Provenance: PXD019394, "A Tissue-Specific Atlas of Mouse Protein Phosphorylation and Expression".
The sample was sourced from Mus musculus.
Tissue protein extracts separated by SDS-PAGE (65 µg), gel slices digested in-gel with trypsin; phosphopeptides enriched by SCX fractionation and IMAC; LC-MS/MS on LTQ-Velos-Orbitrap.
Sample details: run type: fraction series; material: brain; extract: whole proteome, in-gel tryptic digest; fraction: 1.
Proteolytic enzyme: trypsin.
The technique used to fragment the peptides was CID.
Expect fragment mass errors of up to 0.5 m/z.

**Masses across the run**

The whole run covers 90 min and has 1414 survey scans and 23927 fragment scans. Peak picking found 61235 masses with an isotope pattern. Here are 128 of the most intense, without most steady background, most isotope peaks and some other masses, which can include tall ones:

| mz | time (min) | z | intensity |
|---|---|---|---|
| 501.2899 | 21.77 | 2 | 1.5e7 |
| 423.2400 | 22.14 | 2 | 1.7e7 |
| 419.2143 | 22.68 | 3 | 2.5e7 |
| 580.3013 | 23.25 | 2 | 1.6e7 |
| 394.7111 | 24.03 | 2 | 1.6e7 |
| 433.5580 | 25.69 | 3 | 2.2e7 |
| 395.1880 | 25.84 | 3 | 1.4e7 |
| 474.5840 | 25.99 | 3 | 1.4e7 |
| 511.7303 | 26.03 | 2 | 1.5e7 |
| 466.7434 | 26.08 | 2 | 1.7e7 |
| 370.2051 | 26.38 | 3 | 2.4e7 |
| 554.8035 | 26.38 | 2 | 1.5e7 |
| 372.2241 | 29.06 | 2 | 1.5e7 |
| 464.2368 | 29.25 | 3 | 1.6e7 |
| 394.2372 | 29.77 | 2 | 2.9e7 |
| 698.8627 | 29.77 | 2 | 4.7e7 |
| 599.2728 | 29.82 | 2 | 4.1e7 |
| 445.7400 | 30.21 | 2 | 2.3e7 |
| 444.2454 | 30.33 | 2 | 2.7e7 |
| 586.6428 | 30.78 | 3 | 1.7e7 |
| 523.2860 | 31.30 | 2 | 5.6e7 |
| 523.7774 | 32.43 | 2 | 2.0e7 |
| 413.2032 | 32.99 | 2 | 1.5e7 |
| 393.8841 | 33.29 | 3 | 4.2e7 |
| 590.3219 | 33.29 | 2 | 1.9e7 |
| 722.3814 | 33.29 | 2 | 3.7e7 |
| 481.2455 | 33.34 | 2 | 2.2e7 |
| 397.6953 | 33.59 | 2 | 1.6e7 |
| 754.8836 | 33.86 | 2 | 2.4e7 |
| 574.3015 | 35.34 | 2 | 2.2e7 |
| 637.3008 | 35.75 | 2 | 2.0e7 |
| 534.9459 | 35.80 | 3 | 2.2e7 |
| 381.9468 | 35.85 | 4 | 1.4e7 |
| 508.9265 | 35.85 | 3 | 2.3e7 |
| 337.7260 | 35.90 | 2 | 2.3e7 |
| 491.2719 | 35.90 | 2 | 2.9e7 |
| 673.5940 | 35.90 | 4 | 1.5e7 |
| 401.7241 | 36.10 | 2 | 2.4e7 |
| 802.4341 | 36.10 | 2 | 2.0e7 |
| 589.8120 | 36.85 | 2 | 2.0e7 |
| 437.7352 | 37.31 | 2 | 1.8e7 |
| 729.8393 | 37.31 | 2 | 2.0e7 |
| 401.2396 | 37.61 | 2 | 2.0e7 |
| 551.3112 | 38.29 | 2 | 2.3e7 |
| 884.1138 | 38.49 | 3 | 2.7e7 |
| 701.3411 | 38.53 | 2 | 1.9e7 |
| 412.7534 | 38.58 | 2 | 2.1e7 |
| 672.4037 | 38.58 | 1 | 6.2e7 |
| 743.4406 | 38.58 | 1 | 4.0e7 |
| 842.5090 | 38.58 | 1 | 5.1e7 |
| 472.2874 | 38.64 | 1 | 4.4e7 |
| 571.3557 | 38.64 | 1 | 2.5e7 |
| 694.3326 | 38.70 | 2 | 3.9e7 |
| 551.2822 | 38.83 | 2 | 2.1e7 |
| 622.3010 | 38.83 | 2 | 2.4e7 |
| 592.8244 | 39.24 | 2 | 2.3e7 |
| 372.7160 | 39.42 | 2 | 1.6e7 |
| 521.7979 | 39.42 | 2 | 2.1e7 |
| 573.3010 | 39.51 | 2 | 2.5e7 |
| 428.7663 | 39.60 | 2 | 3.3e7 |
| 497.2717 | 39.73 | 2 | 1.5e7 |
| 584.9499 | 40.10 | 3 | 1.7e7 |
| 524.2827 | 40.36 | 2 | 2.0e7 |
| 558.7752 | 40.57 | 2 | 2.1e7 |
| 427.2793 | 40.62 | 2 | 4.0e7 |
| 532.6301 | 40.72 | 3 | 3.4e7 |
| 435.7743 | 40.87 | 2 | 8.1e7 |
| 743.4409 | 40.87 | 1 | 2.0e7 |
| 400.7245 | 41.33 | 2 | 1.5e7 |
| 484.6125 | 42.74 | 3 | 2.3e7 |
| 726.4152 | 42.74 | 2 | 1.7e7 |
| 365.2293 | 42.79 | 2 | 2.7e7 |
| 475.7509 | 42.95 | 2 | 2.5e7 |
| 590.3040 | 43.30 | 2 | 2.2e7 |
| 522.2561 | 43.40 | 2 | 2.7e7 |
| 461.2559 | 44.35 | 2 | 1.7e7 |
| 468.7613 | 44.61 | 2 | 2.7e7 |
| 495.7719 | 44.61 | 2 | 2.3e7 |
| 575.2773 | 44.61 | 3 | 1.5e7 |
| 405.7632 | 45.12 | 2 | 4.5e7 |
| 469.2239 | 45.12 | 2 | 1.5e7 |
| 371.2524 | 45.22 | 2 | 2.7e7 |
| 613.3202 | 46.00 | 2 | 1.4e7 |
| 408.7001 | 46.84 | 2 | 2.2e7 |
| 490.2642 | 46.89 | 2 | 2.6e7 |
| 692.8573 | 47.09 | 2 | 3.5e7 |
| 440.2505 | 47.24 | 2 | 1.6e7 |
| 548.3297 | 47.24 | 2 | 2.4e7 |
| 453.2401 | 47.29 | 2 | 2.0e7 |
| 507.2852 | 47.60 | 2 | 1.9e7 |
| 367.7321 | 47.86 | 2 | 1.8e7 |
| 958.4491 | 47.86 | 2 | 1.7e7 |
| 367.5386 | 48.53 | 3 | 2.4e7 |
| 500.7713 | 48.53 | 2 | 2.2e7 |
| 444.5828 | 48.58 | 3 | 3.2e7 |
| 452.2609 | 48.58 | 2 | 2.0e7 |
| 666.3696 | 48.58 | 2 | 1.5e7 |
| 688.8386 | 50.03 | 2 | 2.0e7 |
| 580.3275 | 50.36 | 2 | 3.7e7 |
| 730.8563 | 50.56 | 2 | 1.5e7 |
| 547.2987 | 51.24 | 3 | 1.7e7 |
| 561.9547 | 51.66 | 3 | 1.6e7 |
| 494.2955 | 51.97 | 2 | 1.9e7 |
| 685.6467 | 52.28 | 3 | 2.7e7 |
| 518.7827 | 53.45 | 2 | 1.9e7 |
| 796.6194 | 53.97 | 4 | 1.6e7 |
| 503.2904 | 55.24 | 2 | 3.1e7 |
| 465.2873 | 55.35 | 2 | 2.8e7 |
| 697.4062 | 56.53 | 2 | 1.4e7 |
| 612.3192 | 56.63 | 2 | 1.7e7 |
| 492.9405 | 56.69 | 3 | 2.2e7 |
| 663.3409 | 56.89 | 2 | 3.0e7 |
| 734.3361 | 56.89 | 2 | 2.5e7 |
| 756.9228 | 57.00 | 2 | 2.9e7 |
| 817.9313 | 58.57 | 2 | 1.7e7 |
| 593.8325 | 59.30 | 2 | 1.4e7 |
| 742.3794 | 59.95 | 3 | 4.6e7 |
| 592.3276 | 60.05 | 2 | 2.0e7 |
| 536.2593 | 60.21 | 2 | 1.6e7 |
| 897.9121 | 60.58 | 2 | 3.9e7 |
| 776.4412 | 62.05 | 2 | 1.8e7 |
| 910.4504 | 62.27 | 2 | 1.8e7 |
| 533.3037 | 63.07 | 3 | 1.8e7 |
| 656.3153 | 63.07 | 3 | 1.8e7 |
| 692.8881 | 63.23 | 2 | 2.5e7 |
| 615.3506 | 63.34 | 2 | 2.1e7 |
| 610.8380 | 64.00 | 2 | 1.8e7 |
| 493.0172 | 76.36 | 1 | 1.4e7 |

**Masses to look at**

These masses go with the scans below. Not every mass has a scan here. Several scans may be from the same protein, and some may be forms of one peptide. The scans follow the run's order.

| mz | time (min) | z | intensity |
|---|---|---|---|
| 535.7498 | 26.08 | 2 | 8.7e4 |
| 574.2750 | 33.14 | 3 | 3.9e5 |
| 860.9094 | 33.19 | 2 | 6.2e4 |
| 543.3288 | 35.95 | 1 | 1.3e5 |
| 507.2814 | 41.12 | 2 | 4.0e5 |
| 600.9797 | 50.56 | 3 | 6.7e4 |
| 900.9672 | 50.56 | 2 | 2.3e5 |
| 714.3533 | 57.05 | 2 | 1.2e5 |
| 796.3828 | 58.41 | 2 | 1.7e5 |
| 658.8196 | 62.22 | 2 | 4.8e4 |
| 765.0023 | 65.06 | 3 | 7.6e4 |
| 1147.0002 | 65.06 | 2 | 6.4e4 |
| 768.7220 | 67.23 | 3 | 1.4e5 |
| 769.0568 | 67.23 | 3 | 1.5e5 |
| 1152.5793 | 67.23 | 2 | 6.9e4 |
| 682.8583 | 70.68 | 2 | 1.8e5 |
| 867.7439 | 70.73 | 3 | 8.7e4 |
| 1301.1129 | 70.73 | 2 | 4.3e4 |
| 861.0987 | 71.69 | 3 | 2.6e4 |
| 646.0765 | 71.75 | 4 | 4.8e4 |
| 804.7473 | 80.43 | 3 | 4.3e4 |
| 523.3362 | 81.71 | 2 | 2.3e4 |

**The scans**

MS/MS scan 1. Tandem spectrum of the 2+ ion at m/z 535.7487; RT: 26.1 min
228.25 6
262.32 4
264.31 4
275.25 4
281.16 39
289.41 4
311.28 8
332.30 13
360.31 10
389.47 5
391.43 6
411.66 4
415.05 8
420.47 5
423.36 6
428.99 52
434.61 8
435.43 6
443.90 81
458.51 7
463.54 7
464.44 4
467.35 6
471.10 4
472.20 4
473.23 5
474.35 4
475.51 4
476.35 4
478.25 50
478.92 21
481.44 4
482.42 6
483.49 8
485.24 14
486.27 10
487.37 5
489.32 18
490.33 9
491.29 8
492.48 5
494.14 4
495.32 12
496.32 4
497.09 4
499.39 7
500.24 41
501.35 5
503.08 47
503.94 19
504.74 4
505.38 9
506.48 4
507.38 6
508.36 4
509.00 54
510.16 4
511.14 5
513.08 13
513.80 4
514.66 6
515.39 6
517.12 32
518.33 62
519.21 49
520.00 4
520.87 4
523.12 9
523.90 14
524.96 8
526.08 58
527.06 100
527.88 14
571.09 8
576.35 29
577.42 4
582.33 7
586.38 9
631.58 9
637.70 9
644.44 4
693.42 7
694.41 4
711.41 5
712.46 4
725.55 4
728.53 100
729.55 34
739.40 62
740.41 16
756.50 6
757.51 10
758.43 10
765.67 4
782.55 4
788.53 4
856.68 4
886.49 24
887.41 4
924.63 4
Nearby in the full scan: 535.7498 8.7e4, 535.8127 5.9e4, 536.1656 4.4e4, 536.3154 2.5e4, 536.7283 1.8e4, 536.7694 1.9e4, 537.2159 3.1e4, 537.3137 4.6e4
Shortlist:
* ALM[Oxidation]YSEANR, 99%
From: Dual E2 ubiquitin-conjugating enzyme/E3 ubiquitin-protein ligase BIRC6 (Birc6, O88738)
Peak labels: 527.06 is parent-H2O^2 | 443.90 is y7^2 | 739.40 is y6 | 500.24 is y8^2 | 576.35 is y5 | 886.49 is y7 | 489.32 is y4 | 740.41 is y6 13C | 332.30 is b3 | 495.32 is b4 | 360.31 is y3 | 693.42 is b6-H2O | 582.33 is b5 | 711.41 is b6 | 887.41 is y7 13C | 496.32 is b4 13C | 577.42 is y5 13C | 694.41 is b6-H2O 13C

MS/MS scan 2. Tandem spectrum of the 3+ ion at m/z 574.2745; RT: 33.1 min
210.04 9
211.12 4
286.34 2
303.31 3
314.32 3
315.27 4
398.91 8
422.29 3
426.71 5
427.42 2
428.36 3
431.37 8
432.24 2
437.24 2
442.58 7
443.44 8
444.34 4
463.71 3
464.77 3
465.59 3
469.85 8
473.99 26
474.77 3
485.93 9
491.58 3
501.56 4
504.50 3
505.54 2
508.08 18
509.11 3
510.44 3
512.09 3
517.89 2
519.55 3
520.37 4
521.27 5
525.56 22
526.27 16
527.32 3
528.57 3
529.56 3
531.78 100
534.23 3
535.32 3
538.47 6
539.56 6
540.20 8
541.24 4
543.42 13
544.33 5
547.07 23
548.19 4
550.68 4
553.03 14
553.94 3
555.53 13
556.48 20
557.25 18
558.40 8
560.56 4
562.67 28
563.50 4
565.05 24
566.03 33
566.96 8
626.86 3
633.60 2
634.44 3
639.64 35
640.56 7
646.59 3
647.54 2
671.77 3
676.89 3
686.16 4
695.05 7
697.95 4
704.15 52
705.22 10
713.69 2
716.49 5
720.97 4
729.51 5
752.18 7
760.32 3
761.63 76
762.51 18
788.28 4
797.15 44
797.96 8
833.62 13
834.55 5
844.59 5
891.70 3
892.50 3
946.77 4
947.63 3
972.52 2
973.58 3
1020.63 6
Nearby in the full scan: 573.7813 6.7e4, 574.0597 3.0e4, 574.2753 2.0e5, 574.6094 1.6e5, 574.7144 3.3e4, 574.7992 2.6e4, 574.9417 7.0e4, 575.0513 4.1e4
Shortlist:
* GAADEM[Oxidation]C[Carbamidomethyl]SSGLRPVVR, 99%
From: Dual E2 ubiquitin-conjugating enzyme/E3 ubiquitin-protein ligase BIRC6 (Birc6, O88738)
Peak labels: 531.78 is y14^3 | 761.63 is y13^2 | 704.15 is y12^2 | 797.15 is y14^2 | 639.64 is y11^2 | 566.03 is y10^2 | 508.08 is y13^3 | 555.53 is y15^3 | 485.93 is y9^2 | 315.27 is b4

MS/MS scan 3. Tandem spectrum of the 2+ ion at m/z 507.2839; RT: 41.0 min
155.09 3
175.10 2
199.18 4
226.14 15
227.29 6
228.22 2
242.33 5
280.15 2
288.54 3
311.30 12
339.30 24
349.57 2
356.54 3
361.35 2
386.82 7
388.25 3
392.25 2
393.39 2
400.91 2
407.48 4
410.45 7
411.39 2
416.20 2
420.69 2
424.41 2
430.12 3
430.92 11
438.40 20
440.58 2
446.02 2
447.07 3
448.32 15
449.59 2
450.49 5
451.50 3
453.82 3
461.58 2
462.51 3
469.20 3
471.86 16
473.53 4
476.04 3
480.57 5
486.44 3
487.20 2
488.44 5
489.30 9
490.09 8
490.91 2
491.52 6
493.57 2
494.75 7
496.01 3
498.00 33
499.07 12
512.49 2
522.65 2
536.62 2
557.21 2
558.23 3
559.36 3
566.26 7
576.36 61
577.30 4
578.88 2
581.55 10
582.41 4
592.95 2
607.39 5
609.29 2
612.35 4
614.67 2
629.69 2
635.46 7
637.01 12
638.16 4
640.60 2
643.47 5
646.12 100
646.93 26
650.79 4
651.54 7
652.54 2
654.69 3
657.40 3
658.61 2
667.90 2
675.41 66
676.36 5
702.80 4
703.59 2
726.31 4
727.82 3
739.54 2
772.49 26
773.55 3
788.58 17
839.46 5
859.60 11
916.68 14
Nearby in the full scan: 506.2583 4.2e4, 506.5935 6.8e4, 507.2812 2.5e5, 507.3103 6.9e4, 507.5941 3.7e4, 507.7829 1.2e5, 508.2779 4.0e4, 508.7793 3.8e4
Shortlist:
* PGALVQC[Carbamidomethyl]LR, 99%
From: Dual E2 ubiquitin-conjugating enzyme/E3 ubiquitin-protein ligase BIRC6 (Birc6, O88738)
Peak labels: 675.41 is y5 | 576.36 is y4 | 498.00 is parent-H2O^2 | 339.30 is b4 | 438.40 is b5 | 788.58 is y6 | 448.32 is y3 | 226.14 is b3 | 916.68 is y8 | 311.30 is a4 | 859.60 is y7 | 839.46 is b8 | 676.36 is y5 13C | 577.30 is y4 13C | 155.09 is b2

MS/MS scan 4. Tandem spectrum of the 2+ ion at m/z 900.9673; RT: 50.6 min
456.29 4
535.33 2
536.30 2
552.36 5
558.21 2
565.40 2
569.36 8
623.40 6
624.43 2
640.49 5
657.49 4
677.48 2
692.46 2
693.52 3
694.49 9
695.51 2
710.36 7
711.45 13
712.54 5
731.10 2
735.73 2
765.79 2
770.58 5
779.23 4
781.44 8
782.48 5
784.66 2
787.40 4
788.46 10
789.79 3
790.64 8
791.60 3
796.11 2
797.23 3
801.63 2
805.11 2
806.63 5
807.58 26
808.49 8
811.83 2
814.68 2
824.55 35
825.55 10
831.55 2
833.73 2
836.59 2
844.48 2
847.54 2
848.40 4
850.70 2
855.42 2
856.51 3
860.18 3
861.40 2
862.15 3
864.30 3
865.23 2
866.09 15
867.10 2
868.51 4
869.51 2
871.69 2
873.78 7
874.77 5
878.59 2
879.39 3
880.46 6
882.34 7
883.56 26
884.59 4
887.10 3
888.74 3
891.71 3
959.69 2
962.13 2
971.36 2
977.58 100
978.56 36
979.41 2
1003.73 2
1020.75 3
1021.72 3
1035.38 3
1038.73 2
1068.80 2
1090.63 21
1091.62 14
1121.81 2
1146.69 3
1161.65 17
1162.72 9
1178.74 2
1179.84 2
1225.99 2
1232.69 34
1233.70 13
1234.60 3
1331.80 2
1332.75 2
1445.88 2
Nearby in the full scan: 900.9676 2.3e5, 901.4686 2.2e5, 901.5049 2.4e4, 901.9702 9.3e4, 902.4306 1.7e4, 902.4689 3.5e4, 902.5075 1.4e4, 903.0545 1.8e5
Shortlist:
* INQNVAALPVASSVM[Oxidation]DR, 99%
From: Dual E2 ubiquitin-conjugating enzyme/E3 ubiquitin-protein ligase BIRC6 (Birc6, O88738)
Peak labels: 977.58 is y9 | 978.56 is y9 13C | 824.55 is b8 | 1232.69 is y12 | 807.58 is b8-NH3 | 1090.63 is y10 | 1161.65 is y11 | 1233.70 is y12 13C | 711.45 is b7 | 825.55 is b8 13C | 694.49 is b7-NH3 | 1162.72 is y11 13C | 781.44 is y7 | 569.36 is b5 | 808.49 is b8-NH3 13C | 710.36 is y6 | 880.46 is y8 | 782.48 is y7 13C | 640.49 is b6 | 712.54 is b7 13C | 552.36 is b5-NH3 | 1020.75 is b10 | 693.52 is b7-H2O | 844.48 is y16^2 | 1178.74 is b12 | 1331.80 is y13 | 1445.88 is y14 | 695.51 is b7-NH3 13C | 1332.75 is y13 13C | 536.30 is y4

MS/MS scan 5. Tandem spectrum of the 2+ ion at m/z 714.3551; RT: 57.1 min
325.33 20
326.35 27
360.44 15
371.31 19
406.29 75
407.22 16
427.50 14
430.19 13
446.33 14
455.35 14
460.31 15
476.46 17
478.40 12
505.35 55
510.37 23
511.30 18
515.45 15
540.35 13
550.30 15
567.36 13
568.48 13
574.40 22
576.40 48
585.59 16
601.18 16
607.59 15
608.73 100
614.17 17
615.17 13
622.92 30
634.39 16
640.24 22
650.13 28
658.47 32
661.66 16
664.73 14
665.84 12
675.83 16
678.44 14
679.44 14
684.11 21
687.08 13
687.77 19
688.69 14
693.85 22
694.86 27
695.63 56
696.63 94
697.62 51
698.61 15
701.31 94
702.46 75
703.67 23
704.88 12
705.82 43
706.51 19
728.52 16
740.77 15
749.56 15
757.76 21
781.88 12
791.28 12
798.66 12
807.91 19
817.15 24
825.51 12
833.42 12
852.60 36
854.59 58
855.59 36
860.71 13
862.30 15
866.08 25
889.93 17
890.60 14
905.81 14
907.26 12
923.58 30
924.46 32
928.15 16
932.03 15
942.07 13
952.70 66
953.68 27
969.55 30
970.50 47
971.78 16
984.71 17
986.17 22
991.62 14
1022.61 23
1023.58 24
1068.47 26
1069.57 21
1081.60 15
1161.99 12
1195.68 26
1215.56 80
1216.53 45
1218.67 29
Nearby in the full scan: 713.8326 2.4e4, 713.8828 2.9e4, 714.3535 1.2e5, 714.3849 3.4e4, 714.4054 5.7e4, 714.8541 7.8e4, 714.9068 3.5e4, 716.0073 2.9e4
Shortlist:
* VIFVDDYAVGC[Propionamide]R, 70%
From: Dual E2 ubiquitin-conjugating enzyme/E3 ubiquitin-protein ligase BIRC6 (Birc6, O88738), if the peptide is right
Peak labels: 1215.56 is y10 | 406.29 is y3 | 854.59 is y7 | 505.35 is y4 | 576.40 is y5 | 1216.53 is y10 13C | 705.82 is parent-H2O^2 | 855.59 is y7 13C | 852.60 is b7 | 969.55 is y8 | 923.58 is b8 | 1022.61 is b9 | 574.40 is b5 | 407.22 is y3 13C | 360.44 is b3

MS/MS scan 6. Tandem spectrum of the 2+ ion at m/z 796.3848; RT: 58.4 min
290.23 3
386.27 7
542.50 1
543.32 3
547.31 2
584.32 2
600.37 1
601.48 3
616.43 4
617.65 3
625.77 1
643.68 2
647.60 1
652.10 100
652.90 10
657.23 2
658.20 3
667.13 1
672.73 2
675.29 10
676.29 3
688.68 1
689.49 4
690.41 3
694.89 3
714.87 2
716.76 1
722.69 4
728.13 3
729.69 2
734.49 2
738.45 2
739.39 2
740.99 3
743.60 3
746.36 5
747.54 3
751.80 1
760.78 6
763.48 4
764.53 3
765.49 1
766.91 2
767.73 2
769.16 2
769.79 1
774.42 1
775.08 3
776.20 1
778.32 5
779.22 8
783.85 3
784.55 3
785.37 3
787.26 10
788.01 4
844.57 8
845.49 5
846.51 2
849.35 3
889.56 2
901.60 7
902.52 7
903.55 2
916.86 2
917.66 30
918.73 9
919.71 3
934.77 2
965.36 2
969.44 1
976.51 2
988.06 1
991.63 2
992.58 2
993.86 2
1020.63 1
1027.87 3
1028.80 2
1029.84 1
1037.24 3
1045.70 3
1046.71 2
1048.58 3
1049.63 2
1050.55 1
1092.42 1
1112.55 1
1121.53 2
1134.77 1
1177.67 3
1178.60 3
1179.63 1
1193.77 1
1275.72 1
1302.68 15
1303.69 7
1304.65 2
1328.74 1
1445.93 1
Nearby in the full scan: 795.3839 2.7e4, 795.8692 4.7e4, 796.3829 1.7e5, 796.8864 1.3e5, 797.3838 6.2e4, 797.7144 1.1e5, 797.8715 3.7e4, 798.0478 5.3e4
Shortlist:
* C[Carbamidomethyl]EPC[Carbamidomethyl]QPGFGSVLLK, 99%
From: Dual E2 ubiquitin-conjugating enzyme/E3 ubiquitin-protein ligase BIRC6 (Birc6, O88738)
Peak labels: 652.10 is y12^2 | 917.66 is y9 | 1302.68 is y12 | 787.26 is parent-H2O^2 | 675.29 is b5 | 918.73 is y9 13C | 1303.69 is y12 13C | 616.43 is y6 | 763.48 is y7 | 290.23 is b2 | 1045.70 is y10 | 676.29 is b5 13C | 658.20 is b5-NH3 | 657.23 is b5-H2O | 1046.71 is y10 13C | 976.51 is b8

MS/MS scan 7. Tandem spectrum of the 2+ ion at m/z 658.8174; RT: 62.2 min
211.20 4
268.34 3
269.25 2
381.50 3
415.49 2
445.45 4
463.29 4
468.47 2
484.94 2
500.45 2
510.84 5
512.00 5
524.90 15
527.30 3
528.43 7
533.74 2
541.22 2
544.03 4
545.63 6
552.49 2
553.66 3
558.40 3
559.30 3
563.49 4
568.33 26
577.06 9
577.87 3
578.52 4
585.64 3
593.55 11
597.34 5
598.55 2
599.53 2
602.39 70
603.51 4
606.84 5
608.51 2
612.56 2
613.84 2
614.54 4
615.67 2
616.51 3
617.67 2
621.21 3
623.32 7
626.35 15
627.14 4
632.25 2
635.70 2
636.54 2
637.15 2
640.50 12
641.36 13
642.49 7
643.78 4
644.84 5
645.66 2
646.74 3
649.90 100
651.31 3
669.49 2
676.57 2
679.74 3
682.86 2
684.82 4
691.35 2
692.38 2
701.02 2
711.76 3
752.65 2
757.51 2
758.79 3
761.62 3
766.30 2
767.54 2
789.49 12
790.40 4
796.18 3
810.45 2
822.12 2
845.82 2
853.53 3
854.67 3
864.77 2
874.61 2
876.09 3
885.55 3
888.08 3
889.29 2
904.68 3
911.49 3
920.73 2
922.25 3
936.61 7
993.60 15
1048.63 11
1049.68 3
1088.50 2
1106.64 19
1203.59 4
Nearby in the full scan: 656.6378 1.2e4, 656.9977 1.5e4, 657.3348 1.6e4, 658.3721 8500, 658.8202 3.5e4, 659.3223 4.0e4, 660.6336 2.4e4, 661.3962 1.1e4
Shortlist:
* IPLGFYYGHSY, 99%
From: Dual E2 ubiquitin-conjugating enzyme/E3 ubiquitin-protein ligase BIRC6 (Birc6, O88738)
Peak labels: 649.90 is parent-H2O^2 | 602.39 is y10^2 | 568.33 is b10^2 | 1106.64 is y9 | 524.90 is b9^2 | 626.35 is y5 | 993.60 is y8 | 789.49 is y6 | 593.55 is y10-H2O^2 | 1048.63 is b9 | 936.61 is y7 | 528.43 is b5 | 790.40 is y6 13C | 1203.59 is y10 | 211.20 is b2 | 463.29 is y4 | 381.50 is b4 | 854.67 is b7 | 1049.68 is b9 13C | 269.25 is y2

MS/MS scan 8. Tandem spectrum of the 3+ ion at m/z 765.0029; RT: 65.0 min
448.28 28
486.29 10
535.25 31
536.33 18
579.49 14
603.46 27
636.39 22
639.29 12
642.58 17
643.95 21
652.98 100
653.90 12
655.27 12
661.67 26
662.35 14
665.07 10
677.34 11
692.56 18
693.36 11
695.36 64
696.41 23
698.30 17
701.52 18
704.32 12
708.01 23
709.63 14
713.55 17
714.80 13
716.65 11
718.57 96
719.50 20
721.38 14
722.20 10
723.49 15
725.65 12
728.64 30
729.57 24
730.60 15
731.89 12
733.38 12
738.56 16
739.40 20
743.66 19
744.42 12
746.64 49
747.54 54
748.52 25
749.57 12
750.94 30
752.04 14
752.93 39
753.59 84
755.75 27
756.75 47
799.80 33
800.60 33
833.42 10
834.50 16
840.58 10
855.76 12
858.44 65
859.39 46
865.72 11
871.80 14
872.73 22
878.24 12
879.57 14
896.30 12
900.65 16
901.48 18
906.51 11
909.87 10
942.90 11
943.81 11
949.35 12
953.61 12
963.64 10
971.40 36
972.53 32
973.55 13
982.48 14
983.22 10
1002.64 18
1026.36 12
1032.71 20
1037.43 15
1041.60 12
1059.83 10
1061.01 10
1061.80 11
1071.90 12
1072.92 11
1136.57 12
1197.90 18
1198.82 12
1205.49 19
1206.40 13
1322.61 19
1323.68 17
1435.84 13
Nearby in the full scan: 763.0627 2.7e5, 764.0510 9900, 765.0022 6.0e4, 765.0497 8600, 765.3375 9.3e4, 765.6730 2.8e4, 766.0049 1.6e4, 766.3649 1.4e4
Shortlist:
* EGTEEQDTFVSVIYC[Carbamidomethyl]SGTDR, 90%
From: Dual E2 ubiquitin-conjugating enzyme/E3 ubiquitin-protein ligase BIRC6 (Birc6, O88738)
Peak labels: 652.98 is b12-H2O^2 | 718.57 is b13^2 | 858.44 is y7 | 695.36 is y6 | 752.93 is y13^2 | 971.40 is y8 | 799.80 is b14^2 | 535.25 is y5 | 448.28 is y4 | 696.41 is y6 13C | 1322.61 is b12 | 1002.64 is b18^2 | 1323.68 is b12 13C | 1037.43 is b9 | 579.49 is y10^2 | 1136.57 is b10 | 677.34 is y6-H2O

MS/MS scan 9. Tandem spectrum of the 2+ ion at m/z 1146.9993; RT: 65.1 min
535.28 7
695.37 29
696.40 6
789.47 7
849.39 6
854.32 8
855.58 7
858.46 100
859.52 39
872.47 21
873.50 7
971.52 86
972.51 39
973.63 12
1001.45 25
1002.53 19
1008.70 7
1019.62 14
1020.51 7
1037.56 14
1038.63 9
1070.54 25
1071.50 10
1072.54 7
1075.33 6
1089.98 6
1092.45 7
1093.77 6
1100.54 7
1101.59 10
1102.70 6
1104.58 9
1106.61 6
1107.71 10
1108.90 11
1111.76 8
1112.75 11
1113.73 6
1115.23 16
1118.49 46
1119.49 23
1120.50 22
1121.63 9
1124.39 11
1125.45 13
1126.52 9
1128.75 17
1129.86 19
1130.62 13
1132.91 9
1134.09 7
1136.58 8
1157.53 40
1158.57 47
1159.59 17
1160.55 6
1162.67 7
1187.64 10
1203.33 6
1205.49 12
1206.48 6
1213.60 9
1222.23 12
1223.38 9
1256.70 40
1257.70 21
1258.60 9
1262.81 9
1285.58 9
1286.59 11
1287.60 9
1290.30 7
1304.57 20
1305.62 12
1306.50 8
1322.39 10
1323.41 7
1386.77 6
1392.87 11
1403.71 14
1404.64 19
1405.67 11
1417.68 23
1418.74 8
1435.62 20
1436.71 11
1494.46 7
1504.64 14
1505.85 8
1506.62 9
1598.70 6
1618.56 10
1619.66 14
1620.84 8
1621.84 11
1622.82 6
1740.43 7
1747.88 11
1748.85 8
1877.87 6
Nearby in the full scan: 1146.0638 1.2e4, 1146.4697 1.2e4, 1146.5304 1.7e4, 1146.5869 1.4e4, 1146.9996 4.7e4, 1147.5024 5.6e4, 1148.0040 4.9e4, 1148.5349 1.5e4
The same neutral mass as scan 8, in a different charge state and at about the same time. Recurring here: scan 8's b9, b10, y5, y6, y7 and y8.
Shortlist:
* EGTEEQDTFVSVIYC[Carbamidomethyl]SGTDR, 99%
From: Dual E2 ubiquitin-conjugating enzyme/E3 ubiquitin-protein ligase BIRC6 (Birc6, O88738)
Peak labels: 858.46 is y7 | 971.52 is y8 | 1118.49 is b10-H2O | 1256.70 is y11 | 1157.53 is y10 | 859.52 is y7 13C | 972.51 is y8 13C | 695.37 is y6 | 1070.54 is y9 | 1417.68 is b13-H2O | 1257.70 is y11 13C | 872.47 is b8-H2O | 1435.62 is b13 | 1304.57 is b12-H2O | 1504.64 is y13 | 1619.66 is y14 | 1403.71 is y12 | 1037.56 is b9 | 1205.49 is b11-H2O | 1436.71 is b13 13C | 1747.88 is y15 | 1071.50 is y9 13C | 1038.63 is b9 13C | 1620.84 is y14 13C | 1748.85 is y15 13C | 1136.58 is b10 | 535.28 is y5 | 789.47 is b7 | 1598.70 is b14 | 696.40 is y6 13C | 1386.77 is y12-NH3

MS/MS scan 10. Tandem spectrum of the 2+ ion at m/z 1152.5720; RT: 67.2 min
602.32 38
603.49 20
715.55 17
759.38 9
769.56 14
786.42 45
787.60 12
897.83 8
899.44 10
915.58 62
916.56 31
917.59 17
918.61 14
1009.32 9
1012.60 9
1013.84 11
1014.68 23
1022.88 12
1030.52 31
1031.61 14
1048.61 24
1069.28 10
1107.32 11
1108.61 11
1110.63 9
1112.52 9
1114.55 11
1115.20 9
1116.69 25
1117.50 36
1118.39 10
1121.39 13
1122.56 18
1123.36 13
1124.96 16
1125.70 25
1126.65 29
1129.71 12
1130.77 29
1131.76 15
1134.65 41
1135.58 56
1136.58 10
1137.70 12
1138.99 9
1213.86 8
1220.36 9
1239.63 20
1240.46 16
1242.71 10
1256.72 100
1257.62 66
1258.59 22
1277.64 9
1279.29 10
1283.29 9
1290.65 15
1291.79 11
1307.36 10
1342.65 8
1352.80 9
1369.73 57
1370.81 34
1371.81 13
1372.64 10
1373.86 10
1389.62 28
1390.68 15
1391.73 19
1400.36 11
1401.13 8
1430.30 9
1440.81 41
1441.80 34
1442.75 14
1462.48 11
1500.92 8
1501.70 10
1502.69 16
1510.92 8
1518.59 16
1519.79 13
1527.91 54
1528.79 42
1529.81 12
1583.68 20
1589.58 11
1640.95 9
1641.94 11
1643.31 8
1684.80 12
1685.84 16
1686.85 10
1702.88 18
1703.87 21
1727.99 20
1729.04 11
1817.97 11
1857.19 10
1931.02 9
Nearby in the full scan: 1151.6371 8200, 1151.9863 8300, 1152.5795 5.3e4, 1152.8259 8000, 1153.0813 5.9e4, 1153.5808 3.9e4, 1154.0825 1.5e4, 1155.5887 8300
Shortlist:
* TC[Carbamidomethyl]SVESLSAINQVEALNNLNK, 90%
From: Dual E2 ubiquitin-conjugating enzyme/E3 ubiquitin-protein ligase BIRC6 (Birc6, O88738)
Peak labels: 1256.72 is y11 | 1257.62 is y11 13C | 915.58 is y8 | 1369.73 is y12 | 1527.91 is y14 | 786.42 is y7 | 1528.79 is y14 13C | 1440.81 is y13 | 602.32 is y5 | 1370.81 is y12 13C | 1441.80 is y13 13C | 916.56 is y8 13C | 1030.52 is b10-H2O | 1389.62 is b13 | 1048.61 is b10 | 1014.68 is y9 | 1703.87 is b16 13C | 1239.63 is y11-NH3 | 603.49 is y5 13C | 1727.99 is y16 | 1702.88 is b16 | 715.55 is y6 | 1240.46 is y11-NH3 13C | 1685.84 is b16-NH3 | 1518.59 is b14 | 1290.65 is b12 | 1390.68 is b13 13C | 1031.61 is b10-H2O 13C | 1519.79 is b14 13C | 787.60 is y7 13C | 1684.80 is b16-H2O | 1729.04 is y16 13C | 1641.94 is y15 13C | 1291.79 is b12 13C | 1501.70 is b14-NH3 | 1686.85 is b16-NH3 13C | 1857.19 is y17 | 1931.02 is b18 | 1640.95 is y15 | 1352.80 is y12-NH3 | 759.38 is b7-H2O

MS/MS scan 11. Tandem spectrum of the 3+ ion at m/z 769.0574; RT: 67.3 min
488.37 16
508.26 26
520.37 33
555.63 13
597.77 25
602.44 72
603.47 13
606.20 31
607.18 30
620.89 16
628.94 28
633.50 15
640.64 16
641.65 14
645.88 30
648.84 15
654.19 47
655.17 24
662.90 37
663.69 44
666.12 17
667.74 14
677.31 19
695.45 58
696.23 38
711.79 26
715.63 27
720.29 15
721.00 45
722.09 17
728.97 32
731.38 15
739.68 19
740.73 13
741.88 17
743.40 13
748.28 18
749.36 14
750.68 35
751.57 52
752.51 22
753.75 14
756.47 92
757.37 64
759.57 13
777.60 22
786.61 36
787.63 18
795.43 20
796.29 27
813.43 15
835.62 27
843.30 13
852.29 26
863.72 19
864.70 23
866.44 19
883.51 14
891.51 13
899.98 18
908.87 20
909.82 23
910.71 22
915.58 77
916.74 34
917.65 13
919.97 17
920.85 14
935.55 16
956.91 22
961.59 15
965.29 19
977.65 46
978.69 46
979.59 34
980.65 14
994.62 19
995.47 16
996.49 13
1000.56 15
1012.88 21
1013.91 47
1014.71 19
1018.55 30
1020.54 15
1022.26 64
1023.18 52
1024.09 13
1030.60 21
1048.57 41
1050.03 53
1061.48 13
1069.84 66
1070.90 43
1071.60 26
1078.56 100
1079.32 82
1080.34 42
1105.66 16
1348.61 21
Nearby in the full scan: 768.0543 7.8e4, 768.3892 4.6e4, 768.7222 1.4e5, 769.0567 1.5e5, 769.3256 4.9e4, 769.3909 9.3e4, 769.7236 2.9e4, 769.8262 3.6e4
Shortlist:
* TC[Carbamidomethyl]SVESLSAINQVEALNNLNK at M+1, 99%
From: Dual E2 ubiquitin-conjugating enzyme/E3 ubiquitin-protein ligase BIRC6 (Birc6, O88738)
Peak labels: 915.58 is y8 | 602.44 is y5 | 1022.26 is y19^2 | 695.45 is b13^2 | 978.69 is y18^2 | 721.00 is y13^2 | 1048.57 is b10 | 786.61 is y7 | 916.74 is y8 13C | 645.88 is b12^2 | 628.94 is y11^2 | 715.63 is y6 | 852.29 is b16^2 | 795.43 is b15^2 | 787.63 is y7 13C | 935.55 is b9 | 488.37 is y4 | 603.47 is y5 13C

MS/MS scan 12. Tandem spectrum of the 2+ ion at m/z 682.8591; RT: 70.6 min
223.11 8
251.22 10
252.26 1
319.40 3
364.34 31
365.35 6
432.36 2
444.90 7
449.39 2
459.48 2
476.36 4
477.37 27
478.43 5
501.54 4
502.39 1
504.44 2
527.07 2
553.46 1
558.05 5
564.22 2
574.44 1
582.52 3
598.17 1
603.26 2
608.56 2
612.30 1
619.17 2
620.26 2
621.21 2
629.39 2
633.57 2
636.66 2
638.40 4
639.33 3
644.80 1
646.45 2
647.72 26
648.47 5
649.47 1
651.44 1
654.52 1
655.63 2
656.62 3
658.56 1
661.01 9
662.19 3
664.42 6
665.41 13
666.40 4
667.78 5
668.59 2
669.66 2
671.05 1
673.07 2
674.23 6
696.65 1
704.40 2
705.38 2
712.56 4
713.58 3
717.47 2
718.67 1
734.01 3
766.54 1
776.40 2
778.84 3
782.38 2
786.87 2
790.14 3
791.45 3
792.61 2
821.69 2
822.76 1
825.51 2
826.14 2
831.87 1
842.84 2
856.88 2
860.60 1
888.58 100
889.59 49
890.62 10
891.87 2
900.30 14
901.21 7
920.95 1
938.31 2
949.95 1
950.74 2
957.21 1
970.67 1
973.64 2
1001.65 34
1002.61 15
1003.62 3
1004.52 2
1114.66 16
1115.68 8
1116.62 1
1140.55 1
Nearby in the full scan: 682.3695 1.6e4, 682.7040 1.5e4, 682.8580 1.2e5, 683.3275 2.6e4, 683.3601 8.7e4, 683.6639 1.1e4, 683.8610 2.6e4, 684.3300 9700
Shortlist:
* SYILPWESELK, 99%
From: Dual E2 ubiquitin-conjugating enzyme/E3 ubiquitin-protein ligase BIRC6 (Birc6, O88738)
Peak labels: 888.58 is y7 | 1001.65 is y8 | 364.34 is b3 | 477.37 is b4 | 1114.66 is y9 | 1002.61 is y8 13C | 251.22 is b2 | 1115.68 is y9 13C | 444.90 is y7^2 | 365.35 is b3 13C | 478.43 is b4 13C | 558.05 is y9^2 | 476.36 is y4 | 501.54 is y8^2 | 791.45 is y6 | 449.39 is a4 | 792.61 is y6 13C

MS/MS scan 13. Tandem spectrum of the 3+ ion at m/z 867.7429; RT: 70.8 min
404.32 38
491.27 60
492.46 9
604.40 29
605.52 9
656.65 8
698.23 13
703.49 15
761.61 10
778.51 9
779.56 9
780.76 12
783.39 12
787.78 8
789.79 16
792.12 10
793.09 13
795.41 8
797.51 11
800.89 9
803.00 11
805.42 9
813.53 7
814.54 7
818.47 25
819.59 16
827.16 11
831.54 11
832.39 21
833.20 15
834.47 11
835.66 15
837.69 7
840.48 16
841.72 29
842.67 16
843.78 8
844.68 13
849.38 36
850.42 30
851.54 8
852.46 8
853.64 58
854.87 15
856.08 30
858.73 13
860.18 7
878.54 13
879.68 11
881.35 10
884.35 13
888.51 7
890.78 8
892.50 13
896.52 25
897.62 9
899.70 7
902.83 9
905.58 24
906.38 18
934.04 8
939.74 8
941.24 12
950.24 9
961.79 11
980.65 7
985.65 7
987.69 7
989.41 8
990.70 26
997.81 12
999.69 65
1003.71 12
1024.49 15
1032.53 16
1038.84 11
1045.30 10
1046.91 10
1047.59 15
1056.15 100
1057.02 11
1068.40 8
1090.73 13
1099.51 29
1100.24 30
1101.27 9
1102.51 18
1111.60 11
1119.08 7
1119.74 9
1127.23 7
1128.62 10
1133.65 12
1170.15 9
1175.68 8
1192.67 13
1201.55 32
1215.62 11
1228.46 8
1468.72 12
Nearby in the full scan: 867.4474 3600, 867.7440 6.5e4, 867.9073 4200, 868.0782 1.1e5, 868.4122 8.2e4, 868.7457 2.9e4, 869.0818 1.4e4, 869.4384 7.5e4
Shortlist:
* TVYSSSTAVQSDEIDLSDVLSGN[Deamidated]GR, 90%
From: Dual E2 ubiquitin-conjugating enzyme/E3 ubiquitin-protein ligase BIRC6 (Birc6, O88738)
Peak labels: 1056.15 is b20^2 | 999.69 is b19^2 | 491.27 is y5 | 853.64 is y16^2 | 404.32 is y4 | 849.38 is b16^2 | 1201.55 is y23^2 | 604.40 is y6 | 1099.51 is b21^2 | 990.70 is b19-H2O^2 | 896.52 is b9 | 818.47 is y8 | 905.58 is y9 | 1032.53 is y20^2 | 819.59 is y8 13C | 1024.49 is b10 | 703.49 is y7 | 892.50 is b17^2 | 1090.73 is b21-H2O^2 | 878.54 is b9-H2O | 1468.72 is b14 | 1133.65 is y11 | 1111.60 is b11 | 797.51 is b8 | 492.46 is y5 13C | 605.52 is y6 13C | 950.24 is b18^2 | 897.62 is b9 13C | 1119.74 is y22^2 | 888.51 is y9-NH3 | 1119.08 is b22-H2O^2

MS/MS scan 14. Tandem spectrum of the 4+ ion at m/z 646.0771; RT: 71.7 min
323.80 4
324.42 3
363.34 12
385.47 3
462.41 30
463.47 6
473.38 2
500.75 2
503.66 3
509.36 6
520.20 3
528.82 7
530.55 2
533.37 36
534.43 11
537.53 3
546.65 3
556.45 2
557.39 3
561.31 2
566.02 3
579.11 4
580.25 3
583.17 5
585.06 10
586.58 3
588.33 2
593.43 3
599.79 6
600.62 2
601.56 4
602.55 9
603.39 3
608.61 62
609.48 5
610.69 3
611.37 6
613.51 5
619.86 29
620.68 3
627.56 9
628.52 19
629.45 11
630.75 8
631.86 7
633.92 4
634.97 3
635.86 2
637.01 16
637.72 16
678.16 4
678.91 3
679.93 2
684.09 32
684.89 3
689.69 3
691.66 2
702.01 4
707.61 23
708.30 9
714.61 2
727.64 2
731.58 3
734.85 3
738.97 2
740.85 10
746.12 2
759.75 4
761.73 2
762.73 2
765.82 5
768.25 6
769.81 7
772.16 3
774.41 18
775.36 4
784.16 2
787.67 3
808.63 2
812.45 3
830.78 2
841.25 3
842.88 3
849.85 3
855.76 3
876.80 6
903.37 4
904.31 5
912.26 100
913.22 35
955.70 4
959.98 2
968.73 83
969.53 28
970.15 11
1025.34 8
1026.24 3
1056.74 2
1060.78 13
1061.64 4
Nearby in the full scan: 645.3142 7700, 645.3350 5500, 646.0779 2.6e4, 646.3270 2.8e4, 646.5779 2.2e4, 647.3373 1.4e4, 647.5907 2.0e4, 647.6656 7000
Shortlist:
* C[Carbamidomethyl]DADGLHSLSYHPALNAILAVTSR, 99%
From: Dual E2 ubiquitin-conjugating enzyme/E3 ubiquitin-protein ligase BIRC6 (Birc6, O88738)
Peak labels: 912.26 is b17^2 | 968.73 is b18^2 | 608.61 is b17^3 | 533.37 is y5 | 684.09 is b19^3 | 462.41 is y4 | 707.61 is y20^3 or b20^3 | 628.52 is y6-H2O | 774.41 is b22^3 | 1060.78 is b20^2 or y20^2 | 363.34 is y3 | 534.43 is y5 13C | 585.06 is b16^3 | 463.47 is y4 13C

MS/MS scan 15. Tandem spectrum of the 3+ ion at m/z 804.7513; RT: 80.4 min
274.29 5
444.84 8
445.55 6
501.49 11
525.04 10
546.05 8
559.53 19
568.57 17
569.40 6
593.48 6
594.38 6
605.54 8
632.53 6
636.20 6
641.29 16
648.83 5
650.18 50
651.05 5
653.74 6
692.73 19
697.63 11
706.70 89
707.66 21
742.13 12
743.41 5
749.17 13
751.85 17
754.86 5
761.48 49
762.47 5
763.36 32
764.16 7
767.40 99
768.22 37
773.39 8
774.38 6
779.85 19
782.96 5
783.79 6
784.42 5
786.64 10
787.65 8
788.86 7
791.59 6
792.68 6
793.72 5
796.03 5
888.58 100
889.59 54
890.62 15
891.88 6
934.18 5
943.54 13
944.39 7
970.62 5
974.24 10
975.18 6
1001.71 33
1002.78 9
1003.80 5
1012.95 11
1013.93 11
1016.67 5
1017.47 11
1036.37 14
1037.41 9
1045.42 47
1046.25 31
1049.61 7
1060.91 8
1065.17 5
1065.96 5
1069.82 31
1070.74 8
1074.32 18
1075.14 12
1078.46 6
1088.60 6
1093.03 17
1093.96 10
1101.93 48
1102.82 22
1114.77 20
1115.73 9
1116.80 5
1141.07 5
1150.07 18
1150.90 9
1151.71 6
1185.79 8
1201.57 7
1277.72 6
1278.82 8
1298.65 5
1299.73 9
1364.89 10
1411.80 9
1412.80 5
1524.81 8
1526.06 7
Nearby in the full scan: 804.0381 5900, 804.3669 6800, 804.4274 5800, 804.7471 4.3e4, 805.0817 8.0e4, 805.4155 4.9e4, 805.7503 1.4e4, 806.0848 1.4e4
Against scan 12, this peptide measures about 1047.53 Da heavier. Recurring here: scan 12's y6, y7, y7^2, y8 and y9. Shifted by that mass: that scan's b2 to 1298.65 (b11 here), b3 to 1411.80 (b12 here), b4 to 1524.81 (b13 here).
Shortlist:
* IPLGFYYGHSYILPWESELK, 90%
From: Dual E2 ubiquitin-conjugating enzyme/E3 ubiquitin-protein ligase BIRC6 (Birc6, O88738)
Peak labels: 888.58 is y7 | 767.40 is y19^3 | 706.70 is b12^2 | 889.59 is y7 13C | 650.18 is b11^2 | 1101.93 is y18^2 | 1045.42 is y17^2 | 1001.71 is y8 | 763.36 is b13^2 | 1114.77 is y9 | 559.53 is b10-H2O^2 | 779.85 is y13^2 | 1150.07 is y19^2 | 751.85 is y12^2 | 568.57 is b10^2 | 1012.95 is b17^2 | 501.49 is y8^2 or y12^3 | 1364.89 is y11 | 525.04 is b9^2 | 1002.78 is y8 13C | 1411.80 is b12 | 1115.73 is y9 13C | 1524.81 is b13 | 605.54 is y5 | 444.84 is y7^2 | 1277.72 is y10 | 791.59 is y6 | 1412.80 is b12 13C | 1016.67 is y16^2 | 1298.65 is b11

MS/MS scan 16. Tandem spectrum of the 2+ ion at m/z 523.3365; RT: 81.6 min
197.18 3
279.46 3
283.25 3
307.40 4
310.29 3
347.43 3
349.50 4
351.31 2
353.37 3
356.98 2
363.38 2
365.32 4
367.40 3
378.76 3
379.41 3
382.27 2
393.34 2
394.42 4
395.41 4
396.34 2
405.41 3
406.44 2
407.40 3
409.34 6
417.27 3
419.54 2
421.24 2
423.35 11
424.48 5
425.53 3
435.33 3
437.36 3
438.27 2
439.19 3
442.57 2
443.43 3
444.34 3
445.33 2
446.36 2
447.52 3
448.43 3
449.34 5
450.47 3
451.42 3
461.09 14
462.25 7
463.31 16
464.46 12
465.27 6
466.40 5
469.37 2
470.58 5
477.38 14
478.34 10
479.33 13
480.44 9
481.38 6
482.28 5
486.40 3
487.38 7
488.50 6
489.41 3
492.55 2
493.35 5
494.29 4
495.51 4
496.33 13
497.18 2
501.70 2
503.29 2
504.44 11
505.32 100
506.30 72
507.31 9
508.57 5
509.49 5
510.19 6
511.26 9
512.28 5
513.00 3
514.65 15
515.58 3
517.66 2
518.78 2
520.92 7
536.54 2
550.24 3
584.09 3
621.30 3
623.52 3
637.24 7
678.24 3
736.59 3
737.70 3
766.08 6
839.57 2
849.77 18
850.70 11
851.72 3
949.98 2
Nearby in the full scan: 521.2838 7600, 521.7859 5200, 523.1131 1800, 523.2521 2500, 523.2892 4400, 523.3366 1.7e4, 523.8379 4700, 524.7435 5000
Shortlist:
* PVLLLYSIK, 45%
From: Dual E2 ubiquitin-conjugating enzyme/E3 ubiquitin-protein ligase BIRC6 (Birc6, O88738), if the peptide is right
Peak labels: 849.77 is y7 | 514.65 is parent-H2O^2 | 850.70 is y7 13C | 423.35 is b4 | 197.18 is b2 | 405.41 is b4-H2O | 736.59 is y6 | 310.29 is b3 | 536.54 is b5

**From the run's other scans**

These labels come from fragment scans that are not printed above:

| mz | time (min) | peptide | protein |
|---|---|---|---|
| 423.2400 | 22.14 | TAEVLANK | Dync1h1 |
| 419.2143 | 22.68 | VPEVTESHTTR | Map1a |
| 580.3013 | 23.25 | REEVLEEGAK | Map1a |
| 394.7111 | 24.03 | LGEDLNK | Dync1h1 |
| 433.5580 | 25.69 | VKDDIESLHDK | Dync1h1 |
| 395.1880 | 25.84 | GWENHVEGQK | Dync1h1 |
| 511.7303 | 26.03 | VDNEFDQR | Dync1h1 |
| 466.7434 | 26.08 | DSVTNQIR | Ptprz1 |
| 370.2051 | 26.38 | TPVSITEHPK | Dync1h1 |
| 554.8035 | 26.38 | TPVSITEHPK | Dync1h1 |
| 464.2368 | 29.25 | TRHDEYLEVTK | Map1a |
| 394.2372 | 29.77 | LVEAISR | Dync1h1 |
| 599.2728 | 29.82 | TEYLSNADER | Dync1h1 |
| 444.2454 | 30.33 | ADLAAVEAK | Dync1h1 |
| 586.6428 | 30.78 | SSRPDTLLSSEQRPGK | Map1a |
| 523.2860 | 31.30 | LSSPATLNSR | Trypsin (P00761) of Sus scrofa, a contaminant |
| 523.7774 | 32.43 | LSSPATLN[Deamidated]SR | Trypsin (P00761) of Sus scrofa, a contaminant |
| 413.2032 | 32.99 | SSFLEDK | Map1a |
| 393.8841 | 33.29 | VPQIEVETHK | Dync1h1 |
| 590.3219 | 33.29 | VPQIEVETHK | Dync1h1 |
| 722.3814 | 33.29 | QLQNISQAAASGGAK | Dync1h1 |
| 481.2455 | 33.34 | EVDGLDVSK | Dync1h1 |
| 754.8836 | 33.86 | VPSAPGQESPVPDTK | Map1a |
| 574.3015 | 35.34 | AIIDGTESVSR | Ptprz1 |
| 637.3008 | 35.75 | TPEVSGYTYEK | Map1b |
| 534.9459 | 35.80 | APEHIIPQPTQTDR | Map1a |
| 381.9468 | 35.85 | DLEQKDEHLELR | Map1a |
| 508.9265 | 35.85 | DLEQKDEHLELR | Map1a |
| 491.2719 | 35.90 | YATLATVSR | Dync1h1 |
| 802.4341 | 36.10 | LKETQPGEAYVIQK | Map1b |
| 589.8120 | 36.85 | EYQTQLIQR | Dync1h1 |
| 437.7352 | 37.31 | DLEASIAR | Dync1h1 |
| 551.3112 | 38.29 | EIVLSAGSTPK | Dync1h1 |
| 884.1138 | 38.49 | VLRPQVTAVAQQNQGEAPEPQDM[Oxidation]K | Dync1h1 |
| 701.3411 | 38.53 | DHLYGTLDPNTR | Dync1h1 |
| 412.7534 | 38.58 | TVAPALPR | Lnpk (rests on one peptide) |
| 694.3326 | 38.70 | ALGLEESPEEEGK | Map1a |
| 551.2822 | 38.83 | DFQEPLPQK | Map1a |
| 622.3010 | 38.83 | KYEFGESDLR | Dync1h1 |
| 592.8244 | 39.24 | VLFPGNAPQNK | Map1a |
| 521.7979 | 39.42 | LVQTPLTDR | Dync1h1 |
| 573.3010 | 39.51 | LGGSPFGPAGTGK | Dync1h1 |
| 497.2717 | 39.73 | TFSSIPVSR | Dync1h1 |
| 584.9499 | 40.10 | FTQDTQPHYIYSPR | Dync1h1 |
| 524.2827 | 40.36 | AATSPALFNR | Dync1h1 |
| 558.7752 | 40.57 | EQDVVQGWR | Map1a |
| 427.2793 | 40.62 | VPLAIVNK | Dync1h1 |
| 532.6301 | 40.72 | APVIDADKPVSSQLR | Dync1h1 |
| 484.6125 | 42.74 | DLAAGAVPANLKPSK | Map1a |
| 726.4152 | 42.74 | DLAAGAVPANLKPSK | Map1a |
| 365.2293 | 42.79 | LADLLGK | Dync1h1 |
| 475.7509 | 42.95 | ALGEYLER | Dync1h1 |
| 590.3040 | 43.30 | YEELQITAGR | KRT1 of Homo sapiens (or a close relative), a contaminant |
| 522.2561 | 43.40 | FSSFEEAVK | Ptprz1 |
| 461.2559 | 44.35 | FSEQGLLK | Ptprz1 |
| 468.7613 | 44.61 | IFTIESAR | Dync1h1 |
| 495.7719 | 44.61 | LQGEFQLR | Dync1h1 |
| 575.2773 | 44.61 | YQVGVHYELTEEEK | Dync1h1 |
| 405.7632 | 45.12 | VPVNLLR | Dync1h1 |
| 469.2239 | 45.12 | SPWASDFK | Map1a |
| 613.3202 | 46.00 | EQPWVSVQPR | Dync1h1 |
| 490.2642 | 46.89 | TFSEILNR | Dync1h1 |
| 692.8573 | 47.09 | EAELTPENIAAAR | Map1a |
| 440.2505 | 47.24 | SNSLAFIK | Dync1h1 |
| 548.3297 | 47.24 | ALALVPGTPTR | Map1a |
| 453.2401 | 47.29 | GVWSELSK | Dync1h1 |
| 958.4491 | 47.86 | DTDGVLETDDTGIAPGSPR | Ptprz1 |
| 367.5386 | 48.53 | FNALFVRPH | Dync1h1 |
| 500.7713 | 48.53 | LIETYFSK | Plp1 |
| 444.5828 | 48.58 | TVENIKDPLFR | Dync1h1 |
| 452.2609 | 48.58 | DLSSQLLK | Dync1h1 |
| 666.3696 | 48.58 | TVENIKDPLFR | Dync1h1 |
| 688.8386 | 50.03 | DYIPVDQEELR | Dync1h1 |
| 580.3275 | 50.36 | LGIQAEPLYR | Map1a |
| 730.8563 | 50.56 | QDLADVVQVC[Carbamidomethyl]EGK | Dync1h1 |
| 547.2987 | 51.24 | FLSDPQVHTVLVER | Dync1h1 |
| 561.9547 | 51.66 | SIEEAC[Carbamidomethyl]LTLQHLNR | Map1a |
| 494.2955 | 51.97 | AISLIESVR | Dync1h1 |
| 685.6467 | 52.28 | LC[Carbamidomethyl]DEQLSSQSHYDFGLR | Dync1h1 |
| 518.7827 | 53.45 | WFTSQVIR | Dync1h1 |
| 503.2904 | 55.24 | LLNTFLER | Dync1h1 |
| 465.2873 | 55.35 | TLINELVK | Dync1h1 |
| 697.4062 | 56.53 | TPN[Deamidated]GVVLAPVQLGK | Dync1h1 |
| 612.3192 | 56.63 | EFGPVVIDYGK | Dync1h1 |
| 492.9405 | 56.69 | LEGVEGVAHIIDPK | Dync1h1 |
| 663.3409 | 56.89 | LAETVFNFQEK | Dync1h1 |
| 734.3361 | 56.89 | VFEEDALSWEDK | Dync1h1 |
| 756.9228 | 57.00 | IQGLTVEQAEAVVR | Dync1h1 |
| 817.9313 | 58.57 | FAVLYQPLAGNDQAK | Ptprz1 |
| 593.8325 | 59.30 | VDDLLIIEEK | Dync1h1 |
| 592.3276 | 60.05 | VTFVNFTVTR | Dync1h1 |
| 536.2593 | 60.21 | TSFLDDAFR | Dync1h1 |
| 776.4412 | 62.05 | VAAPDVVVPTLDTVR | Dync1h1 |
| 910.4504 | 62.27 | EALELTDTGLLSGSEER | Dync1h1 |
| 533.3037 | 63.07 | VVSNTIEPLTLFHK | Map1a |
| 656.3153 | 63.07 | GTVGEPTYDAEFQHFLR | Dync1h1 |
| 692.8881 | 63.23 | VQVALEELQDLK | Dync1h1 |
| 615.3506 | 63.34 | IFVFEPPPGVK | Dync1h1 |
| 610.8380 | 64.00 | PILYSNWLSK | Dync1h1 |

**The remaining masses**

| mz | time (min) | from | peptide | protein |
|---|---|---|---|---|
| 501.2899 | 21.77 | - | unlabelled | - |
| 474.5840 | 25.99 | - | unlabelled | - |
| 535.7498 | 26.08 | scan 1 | ALM[Oxidation]YSEANR | Birc6 |
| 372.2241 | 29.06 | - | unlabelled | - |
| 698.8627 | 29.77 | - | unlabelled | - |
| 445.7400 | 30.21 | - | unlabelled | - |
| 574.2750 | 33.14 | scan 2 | GAADEM[Oxidation]C[Carbamidomethyl]SSGLRPVVR | Birc6 |
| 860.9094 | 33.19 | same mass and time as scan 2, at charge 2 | GAADEM[Oxidation]C[Carbamidomethyl]SSGLRPVVR | Birc6 |
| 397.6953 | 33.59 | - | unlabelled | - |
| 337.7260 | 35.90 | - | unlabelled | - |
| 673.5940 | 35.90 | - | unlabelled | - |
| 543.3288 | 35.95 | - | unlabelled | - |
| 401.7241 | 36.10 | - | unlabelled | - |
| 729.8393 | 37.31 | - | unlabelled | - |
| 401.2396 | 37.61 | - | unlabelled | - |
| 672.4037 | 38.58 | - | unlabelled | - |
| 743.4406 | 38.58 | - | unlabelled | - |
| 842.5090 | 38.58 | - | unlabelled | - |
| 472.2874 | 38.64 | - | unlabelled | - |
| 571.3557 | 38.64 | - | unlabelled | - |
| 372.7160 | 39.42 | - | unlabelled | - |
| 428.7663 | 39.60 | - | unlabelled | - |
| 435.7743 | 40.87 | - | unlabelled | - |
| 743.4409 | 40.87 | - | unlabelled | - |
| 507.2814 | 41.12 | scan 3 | PGALVQC[Carbamidomethyl]LR | Birc6 |
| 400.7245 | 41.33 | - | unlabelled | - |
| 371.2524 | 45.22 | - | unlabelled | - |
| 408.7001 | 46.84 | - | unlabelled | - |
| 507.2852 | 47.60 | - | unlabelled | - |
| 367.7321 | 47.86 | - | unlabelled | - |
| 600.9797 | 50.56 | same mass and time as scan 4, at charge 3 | INQNVAALPVASSVM[Oxidation]DR | Birc6 |
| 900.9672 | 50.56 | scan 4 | INQNVAALPVASSVM[Oxidation]DR | Birc6 |
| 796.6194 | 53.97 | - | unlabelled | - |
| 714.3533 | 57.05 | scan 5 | VIFVDDYAVGC[Propionamide]R (uncertain) | Birc6, if the peptide is right |
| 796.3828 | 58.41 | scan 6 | C[Carbamidomethyl]EPC[Carbamidomethyl]QPGFGSVLLK | Birc6 |
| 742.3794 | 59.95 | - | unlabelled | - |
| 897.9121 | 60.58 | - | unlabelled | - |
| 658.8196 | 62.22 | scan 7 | IPLGFYYGHSY | Birc6 |
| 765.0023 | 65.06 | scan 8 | EGTEEQDTFVSVIYC[Carbamidomethyl]SGTDR | Birc6 |
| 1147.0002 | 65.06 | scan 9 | EGTEEQDTFVSVIYC[Carbamidomethyl]SGTDR | Birc6 |
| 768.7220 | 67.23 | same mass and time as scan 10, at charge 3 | TC[Carbamidomethyl]SVESLSAINQVEALNNLNK | Birc6 |
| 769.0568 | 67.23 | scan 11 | TC[Carbamidomethyl]SVESLSAINQVEALNNLNK at M+1 | Birc6 |
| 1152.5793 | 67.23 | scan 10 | TC[Carbamidomethyl]SVESLSAINQVEALNNLNK | Birc6 |
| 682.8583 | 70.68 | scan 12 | SYILPWESELK | Birc6 |
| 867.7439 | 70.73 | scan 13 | TVYSSSTAVQSDEIDLSDVLSGN[Deamidated]GR | Birc6 |
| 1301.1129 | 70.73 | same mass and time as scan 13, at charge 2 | TVYSSSTAVQSDEIDLSDVLSGN[Deamidated]GR | Birc6 |
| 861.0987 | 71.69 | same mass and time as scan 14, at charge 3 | C[Carbamidomethyl]DADGLHSLSYHPALNAILAVTSR | Birc6 |
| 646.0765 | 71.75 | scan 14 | C[Carbamidomethyl]DADGLHSLSYHPALNAILAVTSR | Birc6 |
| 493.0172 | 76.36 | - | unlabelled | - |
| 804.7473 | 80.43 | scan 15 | IPLGFYYGHSYILPWESELK | Birc6 |
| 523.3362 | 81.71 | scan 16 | PVLLLYSIK (only a guess) | Birc6, if the peptide is right |

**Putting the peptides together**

- Scans 1, 2, 3, 4, 6, 7, 8, 9, 10, 11, 12, 13, 14 and 15: 12 peptides of Dual E2 ubiquitin-conjugating enzyme/E3 ubiquitin-protein ligase BIRC6 (Birc6, O88738). These scans cover residues 68-91, 245-261, 284-292, 716-724, 754-774, 936-955, 1235-1250, 1422-1435, 1524-1548 and 1887-1906 of its 4882 residues. Scans 5 and 16 may belong here too.